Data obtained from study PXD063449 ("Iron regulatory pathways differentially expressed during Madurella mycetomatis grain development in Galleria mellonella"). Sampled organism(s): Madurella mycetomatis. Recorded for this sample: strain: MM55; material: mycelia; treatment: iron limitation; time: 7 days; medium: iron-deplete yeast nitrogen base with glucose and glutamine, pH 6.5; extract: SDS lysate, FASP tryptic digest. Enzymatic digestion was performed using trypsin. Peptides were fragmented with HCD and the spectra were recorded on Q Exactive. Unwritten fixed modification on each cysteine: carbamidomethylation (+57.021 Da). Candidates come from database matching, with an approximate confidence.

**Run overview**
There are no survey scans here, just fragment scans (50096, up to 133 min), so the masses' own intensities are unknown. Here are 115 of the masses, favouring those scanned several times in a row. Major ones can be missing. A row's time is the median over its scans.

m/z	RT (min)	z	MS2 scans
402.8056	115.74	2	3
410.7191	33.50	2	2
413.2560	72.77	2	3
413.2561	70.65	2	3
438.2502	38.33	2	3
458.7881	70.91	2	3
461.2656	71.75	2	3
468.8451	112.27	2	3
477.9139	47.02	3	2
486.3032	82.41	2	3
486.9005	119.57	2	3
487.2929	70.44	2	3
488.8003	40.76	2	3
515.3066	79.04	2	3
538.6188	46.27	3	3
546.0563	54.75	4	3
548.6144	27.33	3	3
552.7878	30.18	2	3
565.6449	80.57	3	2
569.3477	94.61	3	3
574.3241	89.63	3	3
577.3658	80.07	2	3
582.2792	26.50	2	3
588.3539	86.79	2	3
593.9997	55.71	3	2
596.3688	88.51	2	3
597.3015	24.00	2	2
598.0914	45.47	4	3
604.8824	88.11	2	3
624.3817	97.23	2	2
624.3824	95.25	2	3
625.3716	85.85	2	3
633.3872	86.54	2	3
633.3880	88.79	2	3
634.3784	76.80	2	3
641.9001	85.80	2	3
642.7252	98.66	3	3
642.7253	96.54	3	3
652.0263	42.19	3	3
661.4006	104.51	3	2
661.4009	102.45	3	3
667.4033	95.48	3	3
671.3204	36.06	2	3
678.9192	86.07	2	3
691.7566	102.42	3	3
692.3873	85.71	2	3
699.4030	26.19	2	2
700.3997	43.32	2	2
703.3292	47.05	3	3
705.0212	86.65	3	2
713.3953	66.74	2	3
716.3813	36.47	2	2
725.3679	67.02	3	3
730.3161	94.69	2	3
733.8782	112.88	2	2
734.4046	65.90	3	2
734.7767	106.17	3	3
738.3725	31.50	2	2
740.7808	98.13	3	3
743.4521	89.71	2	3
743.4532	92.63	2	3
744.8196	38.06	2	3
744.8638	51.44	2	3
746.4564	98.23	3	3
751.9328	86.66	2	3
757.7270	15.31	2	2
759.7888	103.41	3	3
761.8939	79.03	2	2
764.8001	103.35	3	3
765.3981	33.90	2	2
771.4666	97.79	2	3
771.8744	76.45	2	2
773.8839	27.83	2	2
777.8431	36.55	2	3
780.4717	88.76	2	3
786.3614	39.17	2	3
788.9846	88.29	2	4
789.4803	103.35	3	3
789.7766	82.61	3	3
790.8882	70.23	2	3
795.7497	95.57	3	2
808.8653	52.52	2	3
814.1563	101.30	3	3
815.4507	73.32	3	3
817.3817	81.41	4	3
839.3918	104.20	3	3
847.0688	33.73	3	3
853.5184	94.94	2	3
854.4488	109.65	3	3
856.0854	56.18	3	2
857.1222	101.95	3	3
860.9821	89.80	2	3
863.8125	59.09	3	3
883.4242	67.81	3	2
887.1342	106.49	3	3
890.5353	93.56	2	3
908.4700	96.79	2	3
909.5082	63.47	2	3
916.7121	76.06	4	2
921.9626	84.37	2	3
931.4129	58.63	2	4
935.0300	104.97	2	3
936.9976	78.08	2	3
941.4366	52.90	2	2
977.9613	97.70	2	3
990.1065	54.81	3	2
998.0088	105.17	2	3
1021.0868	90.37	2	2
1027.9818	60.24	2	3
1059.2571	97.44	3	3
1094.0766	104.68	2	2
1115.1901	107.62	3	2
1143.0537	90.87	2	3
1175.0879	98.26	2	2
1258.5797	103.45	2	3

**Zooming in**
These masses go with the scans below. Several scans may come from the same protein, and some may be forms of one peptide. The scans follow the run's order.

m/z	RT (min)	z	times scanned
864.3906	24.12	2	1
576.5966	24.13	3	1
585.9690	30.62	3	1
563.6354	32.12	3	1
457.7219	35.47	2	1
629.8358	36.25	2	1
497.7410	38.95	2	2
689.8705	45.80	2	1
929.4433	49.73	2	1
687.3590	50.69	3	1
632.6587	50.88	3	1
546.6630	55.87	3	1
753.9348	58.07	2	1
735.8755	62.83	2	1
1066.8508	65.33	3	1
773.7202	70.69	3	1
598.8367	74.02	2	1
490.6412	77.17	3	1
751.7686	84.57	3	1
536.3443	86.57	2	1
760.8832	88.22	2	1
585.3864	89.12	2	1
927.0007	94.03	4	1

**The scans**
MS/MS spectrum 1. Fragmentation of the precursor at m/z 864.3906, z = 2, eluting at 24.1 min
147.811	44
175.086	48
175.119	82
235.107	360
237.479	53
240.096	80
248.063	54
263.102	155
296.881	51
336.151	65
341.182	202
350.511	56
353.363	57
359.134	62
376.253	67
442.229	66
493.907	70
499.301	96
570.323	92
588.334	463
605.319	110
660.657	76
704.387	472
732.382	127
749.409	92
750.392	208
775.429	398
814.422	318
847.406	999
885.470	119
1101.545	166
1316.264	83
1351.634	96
Annotation:
376.253,y3+
588.334,y5+
814.422,y7+
885.470,y8+
1101.545,y10+
1351.634,y12+
263.102,b2+
570.323,y5-H2O+
359.134,b3-H2O+
235.107,a2+
341.182,int PDK
442.229,int PDKT
Matches:
- DFNSYSEAPEPDKTK (very high, 99%)
Source protein: Uncharacterized protein (MMYC01_204042, A0A175W5V8)

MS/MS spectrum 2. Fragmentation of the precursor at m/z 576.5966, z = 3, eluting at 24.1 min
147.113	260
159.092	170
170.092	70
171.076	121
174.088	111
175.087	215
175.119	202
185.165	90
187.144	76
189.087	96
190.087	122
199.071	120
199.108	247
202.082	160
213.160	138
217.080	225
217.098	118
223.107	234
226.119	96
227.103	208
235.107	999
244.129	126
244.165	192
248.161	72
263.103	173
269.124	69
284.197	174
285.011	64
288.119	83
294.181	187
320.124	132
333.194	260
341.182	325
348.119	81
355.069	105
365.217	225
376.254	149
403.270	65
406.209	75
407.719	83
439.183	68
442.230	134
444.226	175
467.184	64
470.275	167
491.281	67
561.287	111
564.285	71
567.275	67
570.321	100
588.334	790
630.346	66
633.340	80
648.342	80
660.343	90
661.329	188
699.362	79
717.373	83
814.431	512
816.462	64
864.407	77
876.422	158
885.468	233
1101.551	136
The same neutral mass as scan 1, at another charge and at about the same time. Shared peaks include scan 1's b2+, y3+, y5+, y7+, y8+ and y10+.
Annotation:
147.113,y1+
248.161,y2+
376.254,y3+
491.281,y4+
588.334,y5+
717.373,y6+
814.431,y7+
407.719,y7++
885.468,y8+
1101.551,y10+
263.103,b2+
570.321,y5-H2O+
699.362,y6-H2O+
235.107,a2+
288.119,int SEA
341.182,int PDK
439.183,int PEPD
442.230,int PDKT
567.275,int PEPDK
Matches:
- DFNSYSEAPEPDKTK (very high, 99%)
Source protein: Uncharacterized protein (MMYC01_204042, A0A175W5V8)

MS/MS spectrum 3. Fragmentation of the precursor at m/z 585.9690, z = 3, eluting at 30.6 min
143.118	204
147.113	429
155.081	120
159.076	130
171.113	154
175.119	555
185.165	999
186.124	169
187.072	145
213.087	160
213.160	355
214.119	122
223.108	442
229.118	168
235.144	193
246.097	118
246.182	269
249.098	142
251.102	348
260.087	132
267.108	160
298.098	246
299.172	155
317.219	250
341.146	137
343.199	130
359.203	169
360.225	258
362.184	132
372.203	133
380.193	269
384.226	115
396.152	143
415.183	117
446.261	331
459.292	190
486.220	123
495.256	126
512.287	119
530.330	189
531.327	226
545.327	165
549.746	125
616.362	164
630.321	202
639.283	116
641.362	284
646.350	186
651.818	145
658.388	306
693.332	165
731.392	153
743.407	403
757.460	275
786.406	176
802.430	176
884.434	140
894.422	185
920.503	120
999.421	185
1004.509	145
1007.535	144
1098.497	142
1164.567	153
Annotation:
147.113,y1+
246.182,y2+
317.219,y3+
446.261,y4+
545.327,y5+
616.362,y6+
731.392,y7+
802.430,y8+
1164.567,y11+
213.160,b2+
185.165,a2+
362.184,int LEH-H2O
380.193,int LEH
415.183,int DAVE
Matches:
- IVLEHCTTADAVEAVK (very high, 99%)
Source protein: dihydroorotase (MMYC01_203165, A0A175VXH7)

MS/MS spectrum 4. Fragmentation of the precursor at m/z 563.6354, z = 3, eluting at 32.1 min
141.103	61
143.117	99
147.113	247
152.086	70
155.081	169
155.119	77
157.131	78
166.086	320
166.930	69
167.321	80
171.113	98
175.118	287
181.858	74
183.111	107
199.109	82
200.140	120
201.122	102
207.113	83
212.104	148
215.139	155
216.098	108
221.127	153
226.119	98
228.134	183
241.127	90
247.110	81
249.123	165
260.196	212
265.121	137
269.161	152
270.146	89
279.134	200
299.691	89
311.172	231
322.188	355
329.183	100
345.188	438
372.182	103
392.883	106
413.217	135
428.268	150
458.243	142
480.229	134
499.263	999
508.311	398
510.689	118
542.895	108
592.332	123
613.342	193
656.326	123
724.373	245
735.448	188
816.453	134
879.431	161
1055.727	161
Annotation:
147.113,y1+
260.196,y2+
508.311,y4+
735.448,y6+
345.188,b3+
499.263,b5+
724.373,b7+
413.217,b8++
241.127,b5-H2O++
311.172,int NIT-H2O
329.183,int NIT
Matches:
- STRPGPQTENITFLK (very high, 99%)
Source protein: Arsenite methyltransferase (MMYC01_202515, A0A175WCY2)

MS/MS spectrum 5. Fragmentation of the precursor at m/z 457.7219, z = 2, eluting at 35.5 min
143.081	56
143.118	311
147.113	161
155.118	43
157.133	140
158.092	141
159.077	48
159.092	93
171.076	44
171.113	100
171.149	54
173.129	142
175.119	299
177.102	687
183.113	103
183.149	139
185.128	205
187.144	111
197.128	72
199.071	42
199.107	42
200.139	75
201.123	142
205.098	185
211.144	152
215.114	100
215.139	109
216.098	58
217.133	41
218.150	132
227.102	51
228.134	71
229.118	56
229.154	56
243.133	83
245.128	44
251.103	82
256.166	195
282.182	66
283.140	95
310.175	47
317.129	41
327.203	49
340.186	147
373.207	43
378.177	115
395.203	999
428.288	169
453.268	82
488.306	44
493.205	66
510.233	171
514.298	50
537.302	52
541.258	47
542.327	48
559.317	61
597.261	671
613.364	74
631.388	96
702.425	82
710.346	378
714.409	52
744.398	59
Annotation:
175.119,y1+
395.203,y3+
510.233,y4+
597.261,y5+
710.346,y6+
205.098,b2+
158.092,y1-NH3+
215.114,y2-NH3+
378.177,y3-NH3+
493.205,y4-NH3+
177.102,a2+
173.129,int LS-CO
183.113,int LS-H2O
201.123,int LS
Matches:
- GFLSDYGR (very high, 99%)
Source protein: dihydroorotase (MMYC01_203165, A0A175VXH7)

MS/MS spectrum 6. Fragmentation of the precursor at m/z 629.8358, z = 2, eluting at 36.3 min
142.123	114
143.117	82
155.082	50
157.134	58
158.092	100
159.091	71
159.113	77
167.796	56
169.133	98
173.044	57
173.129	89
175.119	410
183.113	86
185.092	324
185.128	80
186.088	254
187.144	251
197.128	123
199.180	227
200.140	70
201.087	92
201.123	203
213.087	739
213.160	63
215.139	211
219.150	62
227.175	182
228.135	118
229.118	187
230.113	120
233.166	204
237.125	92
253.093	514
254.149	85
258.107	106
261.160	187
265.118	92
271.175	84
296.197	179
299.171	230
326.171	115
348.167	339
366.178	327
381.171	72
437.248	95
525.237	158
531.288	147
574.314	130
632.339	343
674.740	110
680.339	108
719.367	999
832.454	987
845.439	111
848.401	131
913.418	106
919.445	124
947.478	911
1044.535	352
Annotation:
175.119,y1+
531.288,y4+
632.339,y5+
719.367,y6+
832.454,y7+
947.478,y8+
1044.535,y9+
215.139,b2+
158.092,y1-NH3+
271.175,y2-NH3+
197.128,b2-H2O+
187.144,a2+
173.129,int LS-CO
183.113,int LS-H2O
185.092,int PD-CO
200.140,int NL-CO
201.123,int LS
213.087,int PD
228.135,int NL
229.118,int DL
326.171,int PDL
Matches:
- LTPDLSTENLR (very high, 99%)
Source protein: Serine protease EDA2 (MMYC01_209850, A0A175VRG3)

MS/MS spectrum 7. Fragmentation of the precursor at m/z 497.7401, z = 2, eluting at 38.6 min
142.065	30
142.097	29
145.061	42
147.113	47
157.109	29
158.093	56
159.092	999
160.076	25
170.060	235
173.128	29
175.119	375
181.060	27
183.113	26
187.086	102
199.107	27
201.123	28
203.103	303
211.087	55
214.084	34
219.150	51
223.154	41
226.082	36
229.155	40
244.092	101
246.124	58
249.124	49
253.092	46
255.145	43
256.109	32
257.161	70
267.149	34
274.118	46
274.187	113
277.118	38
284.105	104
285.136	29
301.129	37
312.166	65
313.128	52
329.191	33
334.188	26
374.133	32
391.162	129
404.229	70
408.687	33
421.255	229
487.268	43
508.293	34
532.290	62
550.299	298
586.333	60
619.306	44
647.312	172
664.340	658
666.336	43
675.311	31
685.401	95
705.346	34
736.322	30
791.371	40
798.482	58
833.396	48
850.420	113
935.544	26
Annotation:
175.119,y1+
274.187,y2+
421.255,y3+
550.299,y4+
664.340,y5+
850.420,y6+
145.061,b2+
157.109,y1-H2O+
158.093,y1-NH3+
257.161,y2-NH3+
404.229,y3-NH3+
532.290,y4-H2O+
647.312,y5-NH3+
833.396,y6-NH3+
313.128,b3-H2O+
226.082,int NE-H2O
244.092,int NE
246.124,int SW-CO
249.124,int EF-CO
256.109,int SW-H2O
274.118,int SW
277.118,int EF
301.129,int WN
391.162,int NEF
159.092,imm W
Matches:
- GSWNEFVR (very high, 99%)
Source protein: Uncharacterized protein (MMYC01_204042, A0A175W5V8)
Another precursor seems to contribute: LQDPVHIVVGTPGR (3+), giving y3+ 329.191, y6+ 586.333, y7+ 685.401, y8+ 798.482, y9+ 935.544

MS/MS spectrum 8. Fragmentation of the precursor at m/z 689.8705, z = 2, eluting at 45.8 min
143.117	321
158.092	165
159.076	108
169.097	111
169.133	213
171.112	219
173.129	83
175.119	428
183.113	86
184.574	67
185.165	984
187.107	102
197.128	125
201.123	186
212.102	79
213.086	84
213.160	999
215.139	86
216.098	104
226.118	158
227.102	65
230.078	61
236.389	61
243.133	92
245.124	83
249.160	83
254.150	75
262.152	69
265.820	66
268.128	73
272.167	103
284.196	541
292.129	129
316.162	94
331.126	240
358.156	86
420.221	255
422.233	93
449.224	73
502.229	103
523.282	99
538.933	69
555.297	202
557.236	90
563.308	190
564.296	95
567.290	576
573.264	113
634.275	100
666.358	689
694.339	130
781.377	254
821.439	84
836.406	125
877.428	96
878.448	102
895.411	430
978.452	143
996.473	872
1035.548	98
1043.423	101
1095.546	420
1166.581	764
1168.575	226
Annotation:
175.119,y1+
262.152,y2+
420.221,y4+
567.290,y5+
666.358,y6+
781.377,y7+
996.473,y9+
1095.546,y10+
1166.581,y11+
213.160,b2+
284.196,b3+
158.092,y1-NH3+
245.124,y2-NH3+
316.162,y3-NH3+
877.428,y8-H2O+
978.452,y9-H2O+
185.165,a2+
143.117,int VA-CO
159.076,int SA
171.112,int VA
173.129,int VT-CO
183.113,int VT-H2O
201.123,int VT
216.098,int TN
230.078,int ND
331.126,int TND
Matches:
- LVAVTNDVFSASR (very high, 99%)
Source protein: Nudix hydrolase 1 (MMYC01_203385, A0A175WAV1)

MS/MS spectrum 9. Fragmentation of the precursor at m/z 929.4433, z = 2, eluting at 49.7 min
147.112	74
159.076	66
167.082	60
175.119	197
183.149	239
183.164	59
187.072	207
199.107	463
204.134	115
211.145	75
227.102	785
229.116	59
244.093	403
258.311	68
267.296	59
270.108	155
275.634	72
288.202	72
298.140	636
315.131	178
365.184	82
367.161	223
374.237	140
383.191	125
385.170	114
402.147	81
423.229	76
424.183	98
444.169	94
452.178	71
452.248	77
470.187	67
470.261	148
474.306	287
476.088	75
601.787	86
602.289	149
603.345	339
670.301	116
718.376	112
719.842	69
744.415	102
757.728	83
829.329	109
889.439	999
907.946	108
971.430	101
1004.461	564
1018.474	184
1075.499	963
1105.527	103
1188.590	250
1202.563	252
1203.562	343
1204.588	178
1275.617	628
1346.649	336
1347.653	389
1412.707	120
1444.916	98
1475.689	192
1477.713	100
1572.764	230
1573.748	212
Annotation:
175.119,y1+
288.202,y2+
474.306,y4+
603.345,y5+
718.376,y6+
889.439,y8+
1004.461,y9+
1075.499,y10+
1188.590,y11+
1275.617,y12+
1346.649,y13+
1475.689,y14+
1572.764,y15+
383.191,b4+
670.301,b7+
365.184,b4-H2O+
159.076,int AS
183.149,int IP-CO
187.072,int AD
199.107,int PE-CO
211.145,int IP
227.102,int PE
229.116,int DI
244.093,int ADG
298.140,int PEA
385.170,int PEAS
1347.653,y13+ isotope
Matches:
- GDIPEASLADGNDESVLR (very high, 99%)
Source protein: dihydroorotase (MMYC01_203165, A0A175VXH7)

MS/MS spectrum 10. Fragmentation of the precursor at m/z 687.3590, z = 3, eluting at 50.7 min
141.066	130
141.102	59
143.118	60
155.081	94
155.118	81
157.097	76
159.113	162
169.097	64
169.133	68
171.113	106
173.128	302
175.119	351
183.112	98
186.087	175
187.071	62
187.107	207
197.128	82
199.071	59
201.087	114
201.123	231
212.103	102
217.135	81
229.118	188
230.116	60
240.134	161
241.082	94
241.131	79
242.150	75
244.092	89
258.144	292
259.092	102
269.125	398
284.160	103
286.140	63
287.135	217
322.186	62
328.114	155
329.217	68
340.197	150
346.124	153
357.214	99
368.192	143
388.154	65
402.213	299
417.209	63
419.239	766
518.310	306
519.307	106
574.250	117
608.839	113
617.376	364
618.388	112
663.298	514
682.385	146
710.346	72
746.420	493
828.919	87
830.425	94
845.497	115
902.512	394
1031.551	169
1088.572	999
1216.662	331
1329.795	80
Annotation:
175.119,y1+
322.186,y2+
419.239,y3+
518.310,y4+
617.376,y5+
746.420,y6+
902.512,y8+
1031.551,y9+
1088.572,y10+
1216.662,y11+
608.839,y11++
186.087,b3+
287.135,b4+
402.213,y3-NH3+
269.125,b4-H2O+
368.192,b5-H2O+
157.097,int GV
169.133,int VP-CO
173.128,int TV-CO
183.112,int TV-H2O
187.071,int GE
197.128,int VP
201.123,int TV
212.103,int GAT-H2O
229.118,int VE
230.116,int GAT
241.082,int EE-H2O
244.092,int GEG
259.092,int EE
286.140,int EGV
328.114,int EES-H2O
329.217,int SLK
346.124,int EES
Matches:
- GGATVEESLKGEGVEVVPFR (very high, 99%)
Source protein: dihydroorotase (MMYC01_203165, A0A175VXH7)

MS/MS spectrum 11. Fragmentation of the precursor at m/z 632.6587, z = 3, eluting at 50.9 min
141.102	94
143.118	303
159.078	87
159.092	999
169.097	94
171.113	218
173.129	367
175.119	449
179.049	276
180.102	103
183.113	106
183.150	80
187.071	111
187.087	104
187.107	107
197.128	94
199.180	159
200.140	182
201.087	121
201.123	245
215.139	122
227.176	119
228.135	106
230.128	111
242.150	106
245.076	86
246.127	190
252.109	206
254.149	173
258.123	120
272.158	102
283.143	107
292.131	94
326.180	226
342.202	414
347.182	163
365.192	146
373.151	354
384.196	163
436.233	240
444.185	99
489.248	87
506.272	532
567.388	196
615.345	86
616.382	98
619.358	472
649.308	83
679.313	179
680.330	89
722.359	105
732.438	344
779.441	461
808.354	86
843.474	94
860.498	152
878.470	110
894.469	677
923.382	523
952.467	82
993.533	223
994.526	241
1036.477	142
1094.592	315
Annotation:
175.119,y1+
506.272,y4+
619.358,y5+
732.438,y6+
860.498,y7+
252.109,b2+
365.192,b3+
436.233,b4+
679.313,b7+
808.354,b8+
923.382,b9+
1036.477,b10+
326.180,y3-NH3+
843.474,y7-NH3+
722.359,y13-NH3++
347.182,b3-H2O+
489.248,b5-H2O+
Matches:
- HNLAAGDEDLQLLYPAR (very high, 99%)
Source protein: Serine protease EDA2 (MMYC01_209850, A0A175VRG3)

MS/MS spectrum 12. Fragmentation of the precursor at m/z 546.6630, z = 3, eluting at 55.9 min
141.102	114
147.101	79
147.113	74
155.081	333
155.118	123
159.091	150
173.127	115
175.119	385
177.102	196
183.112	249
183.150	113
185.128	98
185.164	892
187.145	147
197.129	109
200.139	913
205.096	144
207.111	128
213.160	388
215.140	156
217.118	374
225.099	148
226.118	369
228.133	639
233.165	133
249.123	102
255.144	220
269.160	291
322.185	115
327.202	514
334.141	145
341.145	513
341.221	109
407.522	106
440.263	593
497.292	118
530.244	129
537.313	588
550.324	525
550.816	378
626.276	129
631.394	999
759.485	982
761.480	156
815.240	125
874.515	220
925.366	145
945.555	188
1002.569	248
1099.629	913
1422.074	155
Annotation:
175.119,y1+
322.185,y2+
631.394,y5+
759.485,y6+
874.515,y7+
945.555,y8+
1002.569,y9+
1099.629,y10+
550.324,y10++
213.160,b2+
327.202,b3+
185.164,a2+
155.081,int PG
197.129,int VP
200.139,int IN-CO
226.118,int PGA
228.133,int IN
341.145,int PGAD
341.221,int INL
Matches:
- VINLVPGADKPLVFR (very high, 99%)
Source protein: Arsenite methyltransferase (MMYC01_202515, A0A175WCY2)

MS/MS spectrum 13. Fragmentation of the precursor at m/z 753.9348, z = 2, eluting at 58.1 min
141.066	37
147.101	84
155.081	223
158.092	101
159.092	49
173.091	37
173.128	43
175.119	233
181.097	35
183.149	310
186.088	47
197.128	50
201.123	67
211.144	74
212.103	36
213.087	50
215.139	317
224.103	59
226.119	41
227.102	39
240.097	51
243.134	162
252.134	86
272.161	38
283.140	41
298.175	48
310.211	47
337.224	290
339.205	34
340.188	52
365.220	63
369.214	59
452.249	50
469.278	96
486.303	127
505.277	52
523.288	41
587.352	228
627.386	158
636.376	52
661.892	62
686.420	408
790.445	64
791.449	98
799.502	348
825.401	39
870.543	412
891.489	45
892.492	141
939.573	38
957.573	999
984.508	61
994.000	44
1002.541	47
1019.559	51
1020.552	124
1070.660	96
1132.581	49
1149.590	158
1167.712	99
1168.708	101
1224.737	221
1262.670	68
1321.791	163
Annotation:
175.119,y1+
486.303,y4+
587.352,y5+
686.420,y6+
799.502,y7+
870.543,y8+
957.573,y9+
1070.660,y10+
1167.712,y11+
1224.737,y12+
1321.791,y13+
186.088,b2+
283.140,b3+
469.278,y4-NH3+
158.092,a2+
155.081,int PG
173.128,int IS-CO
183.149,int PI-CO
197.128,int TI-H2O
201.123,int IS
211.144,int PI
215.139,int TI
226.119,int APG
252.134,int PGP
272.161,int ISA
298.175,int PIS
365.220,int PGPI
369.214,int PISA
452.249,int PGPIS
523.288,int PGPISA
1168.708,y11+ isotope
Matches:
- NAPGPISALVTPTIR (very high, 99%)
Source protein: dihydroorotase (MMYC01_203165, A0A175VXH7)

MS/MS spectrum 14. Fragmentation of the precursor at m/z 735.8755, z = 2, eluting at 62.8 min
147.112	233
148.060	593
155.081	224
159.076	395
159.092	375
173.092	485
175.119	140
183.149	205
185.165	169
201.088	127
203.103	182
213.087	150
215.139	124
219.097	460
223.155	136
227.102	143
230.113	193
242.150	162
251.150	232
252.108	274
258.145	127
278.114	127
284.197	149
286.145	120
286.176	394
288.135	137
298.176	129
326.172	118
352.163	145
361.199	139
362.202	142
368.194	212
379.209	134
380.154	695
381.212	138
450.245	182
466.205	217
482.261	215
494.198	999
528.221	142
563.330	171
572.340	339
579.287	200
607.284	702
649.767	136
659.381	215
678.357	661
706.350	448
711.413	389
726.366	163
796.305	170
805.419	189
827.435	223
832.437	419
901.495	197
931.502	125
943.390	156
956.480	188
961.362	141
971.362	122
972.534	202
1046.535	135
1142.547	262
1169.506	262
Annotation:
251.150,b2+
379.209,b3+
450.245,b4+
563.330,b5+
678.357,b6+
832.437,b8+
931.502,b9+
361.199,b3-H2O+
223.155,a2+
Matches:
- HLQALDPGVNYLM (moderate, 80%)
- another sequence or form (very low, 20%)
Source protein: dihydroorotase (MMYC01_203165, A0A175VXH7), if the peptide is right

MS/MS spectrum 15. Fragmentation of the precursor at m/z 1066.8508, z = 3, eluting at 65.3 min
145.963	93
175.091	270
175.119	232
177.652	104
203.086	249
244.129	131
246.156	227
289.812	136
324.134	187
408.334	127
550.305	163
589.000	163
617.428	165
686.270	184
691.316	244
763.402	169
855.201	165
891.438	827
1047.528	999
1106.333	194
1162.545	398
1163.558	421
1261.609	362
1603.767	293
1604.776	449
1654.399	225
Annotation:
175.119,y1+
246.156,y2+
691.316,y6+
891.438,y8+
1047.528,y10+
1162.545,y11+
1261.609,y12+
1603.767,y16+
203.086,b2+
175.091,a2+
1163.558,y11+ isotope
1604.776,y16+ isotope
Matches:
- AMEDEGVVLNLHGEVPSSAVDGVTVMNAEAR isolated at M+2 (high, 90%)
Source protein: dihydroorotase (MMYC01_203165, A0A175VXH7)

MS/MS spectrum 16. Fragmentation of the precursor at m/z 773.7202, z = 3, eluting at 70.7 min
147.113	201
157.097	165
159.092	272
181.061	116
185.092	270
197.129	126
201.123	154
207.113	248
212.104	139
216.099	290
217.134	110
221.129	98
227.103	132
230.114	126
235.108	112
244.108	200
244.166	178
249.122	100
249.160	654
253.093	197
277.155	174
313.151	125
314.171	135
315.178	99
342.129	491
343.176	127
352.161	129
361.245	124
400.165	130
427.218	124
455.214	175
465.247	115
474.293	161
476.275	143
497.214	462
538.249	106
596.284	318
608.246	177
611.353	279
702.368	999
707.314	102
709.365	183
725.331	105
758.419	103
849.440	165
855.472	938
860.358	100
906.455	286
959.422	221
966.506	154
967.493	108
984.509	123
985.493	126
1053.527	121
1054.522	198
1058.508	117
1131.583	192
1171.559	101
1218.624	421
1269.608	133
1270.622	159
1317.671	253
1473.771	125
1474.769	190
Annotation:
147.113,y1+
474.293,y4+
611.353,y5+
758.419,y6+
855.472,y7+
984.509,y8+
1131.583,y9+
1218.624,y10+
1317.671,y11+
1473.771,y13+
230.114,b3+
966.506,y8-H2O+
967.493,y8-NH3+
212.104,b3-H2O+
313.151,b4-H2O+
343.176,int WGV
352.161,int HDV
465.247,int HDVL
497.214,int PFHD
596.284,int PFHDV
709.365,int PFHDVL
159.092,imm W
1474.769,y13+ isotope
Matches:
- GATTNSQWGVVSFEPFHDVLK (very high, 99%)
Source protein: dihydroorotase (MMYC01_203165, A0A175VXH7)
Another precursor seems to contribute: LYDTFGFPEDLTK (2+), giving b2+ 277.155, y3+ 361.245, y4+ 476.275, y6+ 702.368, y7+ 849.440, y8+ 906.455, y9+ 1053.527, y11+ 1269.608

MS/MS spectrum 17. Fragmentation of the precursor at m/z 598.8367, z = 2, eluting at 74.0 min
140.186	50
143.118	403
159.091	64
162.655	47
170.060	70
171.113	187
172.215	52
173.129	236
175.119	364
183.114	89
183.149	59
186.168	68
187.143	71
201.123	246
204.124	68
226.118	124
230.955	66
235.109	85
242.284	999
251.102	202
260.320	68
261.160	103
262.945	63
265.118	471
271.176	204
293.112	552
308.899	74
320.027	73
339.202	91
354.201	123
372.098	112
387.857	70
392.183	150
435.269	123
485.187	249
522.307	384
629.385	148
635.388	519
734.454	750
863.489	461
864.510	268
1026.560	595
Annotation:
175.119,y1+
435.269,y3+
522.307,y4+
635.388,y5+
734.454,y6+
863.489,y7+
1026.560,y8+
171.113,b2+
271.176,y2-NH3+
143.118,a2+
173.129,int LS-CO
183.114,int LS-H2O
201.123,int LS
235.109,int SF
261.160,int FL
265.118,int YE-CO
293.112,int YE
392.183,int VYE
Matches:
- AVYEVLSFLR (very high, 99%)
Source protein: Uncharacterized protein (MMYC01_204042, A0A175W5V8)

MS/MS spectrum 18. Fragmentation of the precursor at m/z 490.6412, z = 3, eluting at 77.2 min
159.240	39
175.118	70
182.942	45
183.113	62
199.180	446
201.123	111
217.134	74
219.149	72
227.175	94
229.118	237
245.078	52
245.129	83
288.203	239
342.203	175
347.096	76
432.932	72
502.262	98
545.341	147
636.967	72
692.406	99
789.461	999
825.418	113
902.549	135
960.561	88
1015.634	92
Annotation:
175.118,y1+
288.203,y2+
545.341,y4+
692.406,y5+
789.461,y6+
902.549,y7+
1015.634,y8+
227.175,b2+
199.180,a2+
201.123,int LD-CO
217.134,int PF-CO
229.118,int LD
245.129,int PF
342.203,int ILD
Matches:
- LILDLLPFKEIR (very high, 99%)
Source protein: Uncharacterized protein (MMYC01_204042, A0A175W5V8)

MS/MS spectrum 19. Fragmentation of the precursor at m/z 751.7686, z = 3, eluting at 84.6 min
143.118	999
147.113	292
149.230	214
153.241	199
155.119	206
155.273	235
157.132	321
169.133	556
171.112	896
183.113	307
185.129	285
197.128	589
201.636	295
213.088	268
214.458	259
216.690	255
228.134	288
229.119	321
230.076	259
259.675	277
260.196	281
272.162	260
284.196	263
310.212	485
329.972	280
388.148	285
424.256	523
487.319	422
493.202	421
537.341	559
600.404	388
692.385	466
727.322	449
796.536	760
Annotation:
147.113,y1+
260.196,y2+
487.319,y4+
600.404,y5+
796.536,y7+
171.112,b2+
284.196,b3+
143.118,a2+
230.076,int GGD
310.212,int LPV
424.256,int PVIN
537.341,int PVINL
Matches:
- AVIADEGGDQKLFLPVINLLK (high, 90%)
Source protein: Nudix hydrolase 1 (MMYC01_203385, A0A175WAV1)

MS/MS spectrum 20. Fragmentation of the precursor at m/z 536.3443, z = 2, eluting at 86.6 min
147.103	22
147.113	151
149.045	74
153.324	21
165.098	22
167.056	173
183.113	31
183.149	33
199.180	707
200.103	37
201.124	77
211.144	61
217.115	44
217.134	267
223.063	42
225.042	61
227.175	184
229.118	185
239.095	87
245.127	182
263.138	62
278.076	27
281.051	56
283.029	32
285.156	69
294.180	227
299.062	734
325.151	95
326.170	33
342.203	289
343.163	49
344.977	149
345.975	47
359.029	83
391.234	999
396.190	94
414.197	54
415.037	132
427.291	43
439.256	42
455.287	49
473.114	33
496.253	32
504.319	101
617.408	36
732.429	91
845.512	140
Against scan 18, the neutral mass is about 398.23 Da lighter. Shared peaks include that scan's b2+. Shifted by that mass: that scan's y4+ to 147.113 (y1+ here), y5+ to 294.180 (y2+ here), y6+ to 391.234 (y3+ here), y7+ to 504.319 (y4+ here), y8+ to 617.408 (y5+ here).
Annotation:
147.113,y1+
294.180,y2+
391.234,y3+
504.319,y4+
617.408,y5+
732.429,y6+
845.512,y7+
227.175,b2+
455.287,b4+
199.180,a2+
427.291,a4+
183.149,int LP-CO
201.124,int LD-CO
211.144,int LP
217.134,int PF-CO
229.118,int LD
245.127,int PF
342.203,int ILD
439.256,int DLLP
Matches:
- LILDLLPFK (very high, 99%)
Source protein: Uncharacterized protein (MMYC01_204042, A0A175W5V8)

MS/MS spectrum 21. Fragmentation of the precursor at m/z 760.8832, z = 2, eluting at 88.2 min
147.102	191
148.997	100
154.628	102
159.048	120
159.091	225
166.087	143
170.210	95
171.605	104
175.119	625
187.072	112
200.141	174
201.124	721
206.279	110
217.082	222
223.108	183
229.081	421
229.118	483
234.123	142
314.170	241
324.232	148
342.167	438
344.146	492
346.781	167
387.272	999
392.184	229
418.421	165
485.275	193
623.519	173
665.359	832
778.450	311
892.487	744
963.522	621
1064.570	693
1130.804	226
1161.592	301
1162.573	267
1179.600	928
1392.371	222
Annotation:
175.119,y1+
387.272,y3+
665.359,y5+
778.450,y6+
892.487,y7+
963.522,y8+
1064.570,y9+
1179.600,y10+
229.081,b2+
342.167,b3+
485.275,y4-NH3+
1161.592,y10-H2O+
1162.573,y10-NH3+
314.170,a3+
201.124,int DL-CO
217.082,int DT
229.118,int DL
344.146,int DLD
392.184,int IYD
Matches:
- (ac)-ADLDTANIYDLVR (very high, 99%)
Source protein: Arsenite methyltransferase (MMYC01_202515, A0A175WCY2)

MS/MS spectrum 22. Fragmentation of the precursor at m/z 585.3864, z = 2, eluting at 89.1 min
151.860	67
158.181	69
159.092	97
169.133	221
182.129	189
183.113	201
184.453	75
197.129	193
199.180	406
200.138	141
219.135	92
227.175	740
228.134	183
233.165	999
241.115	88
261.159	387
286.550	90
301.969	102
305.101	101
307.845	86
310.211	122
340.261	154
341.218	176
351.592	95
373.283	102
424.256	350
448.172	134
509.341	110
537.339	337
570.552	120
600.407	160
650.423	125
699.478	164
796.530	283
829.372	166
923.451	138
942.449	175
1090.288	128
Annotation:
373.283,y3+
600.407,y5+
699.478,y6+
796.530,y7+
261.159,b2+
233.165,a2+
310.211,int LPV
341.218,int INL
424.256,int PVIN
537.339,int PVINL
650.423,int PVINLL
Matches:
- LFLPVINLLK (high, 85%)
- another sequence or form (very low, 15%)
Source protein: Nudix hydrolase 1 (MMYC01_203385, A0A175WAV1)

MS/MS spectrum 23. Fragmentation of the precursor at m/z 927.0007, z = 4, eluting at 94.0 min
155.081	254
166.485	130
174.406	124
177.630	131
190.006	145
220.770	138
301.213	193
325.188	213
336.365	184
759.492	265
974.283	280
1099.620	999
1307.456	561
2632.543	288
Annotation:
759.492,y6+
1099.620,y10+
325.188,int VPGA
Matches:
- GNITAVPLPPATADCIISNCVINLVPGADKPLVFR isolated at M+2 (low, 60%)
- another sequence or form (low, 40%)
Source protein: Arsenite methyltransferase (MMYC01_202515, A0A175WCY2), if the peptide is right

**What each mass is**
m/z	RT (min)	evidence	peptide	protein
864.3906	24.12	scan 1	DFNSYSEAPEPDKTK	Uncharacterized protein (A0A175W5V8)
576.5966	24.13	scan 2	DFNSYSEAPEPDKTK	Uncharacterized protein (A0A175W5V8)
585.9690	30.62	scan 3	IVLEHCTTADAVEAVK	dihydroorotase (A0A175VXH7)
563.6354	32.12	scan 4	STRPGPQTENITFLK	Arsenite methyltransferase (A0A175WCY2)
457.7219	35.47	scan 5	GFLSDYGR	dihydroorotase (A0A175VXH7)
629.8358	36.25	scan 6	LTPDLSTENLR	Serine protease EDA2 (A0A175VRG3)
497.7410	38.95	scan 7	GSWNEFVR	Uncharacterized protein (A0A175W5V8)
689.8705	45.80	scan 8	LVAVTNDVFSASR	Nudix hydrolase 1 (A0A175WAV1)
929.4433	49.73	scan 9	GDIPEASLADGNDESVLR	dihydroorotase (A0A175VXH7)
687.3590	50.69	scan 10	GGATVEESLKGEGVEVVPFR	dihydroorotase (A0A175VXH7)
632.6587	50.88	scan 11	HNLAAGDEDLQLLYPAR	Serine protease EDA2 (A0A175VRG3)
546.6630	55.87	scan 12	VINLVPGADKPLVFR	Arsenite methyltransferase (A0A175WCY2)
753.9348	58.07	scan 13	NAPGPISALVTPTIR	dihydroorotase (A0A175VXH7)
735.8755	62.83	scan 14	HLQALDPGVNYLM (uncertain)	dihydroorotase (A0A175VXH7), if the peptide is right
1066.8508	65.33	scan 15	AMEDEGVVLNLHGEVPSSAVDGVTVMNAEAR isolated at M+2	dihydroorotase (A0A175VXH7)
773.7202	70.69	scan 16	GATTNSQWGVVSFEPFHDVLK	dihydroorotase (A0A175VXH7)
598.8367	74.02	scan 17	AVYEVLSFLR	Uncharacterized protein (A0A175W5V8)
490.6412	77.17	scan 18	LILDLLPFKEIR	Uncharacterized protein (A0A175W5V8)
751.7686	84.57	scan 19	AVIADEGGDQKLFLPVINLLK	Nudix hydrolase 1 (A0A175WAV1)
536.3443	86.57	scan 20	LILDLLPFK	Uncharacterized protein (A0A175W5V8)
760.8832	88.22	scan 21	(ac)-ADLDTANIYDLVR	Arsenite methyltransferase (A0A175WCY2)
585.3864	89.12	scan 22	LFLPVINLLK	Nudix hydrolase 1 (A0A175WAV1)
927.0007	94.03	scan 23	GNITAVPLPPATADCIISNCVINLVPGADKPLVFR isolated at M+2 (uncertain)	Arsenite methyltransferase (A0A175WCY2), if the peptide is right

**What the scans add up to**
- Scans 1, 2, 7, 17, 18 and 20: 5 peptides of Uncharacterized protein (MMYC01_204042, A0A175W5V8). These scans cover residues 22-33, 46-68 and 132-141 of its 155 residues.
- Scans 3, 5, 9, 10, 13, 15 and 16: 7 peptides of dihydroorotase (MMYC01_203165, A0A175VXH7). These scans cover residues 21-35, 107-158, 175-190, 289-314 and 331-350 of its 361 residues. Scan 14 may belong here too.
- Scans 4, 12 and 21: 3 peptides of Arsenite methyltransferase (MMYC01_202515, A0A175WCY2). These scans cover residues 2-14, 113-127 and 148-162 of its 322 residues. Scan 23 may belong here too.
- Scans 6 and 11: 2 peptides of Serine protease EDA2 (MMYC01_209850, A0A175VRG3). These scans cover residues 51-67 and 153-163 of its 566 residues.
- Scans 8, 19 and 22: 3 peptides of Nudix hydrolase 1 (MMYC01_203385, A0A175WAV1). These scans cover residues 70-82 and 121-141 of its 150 residues.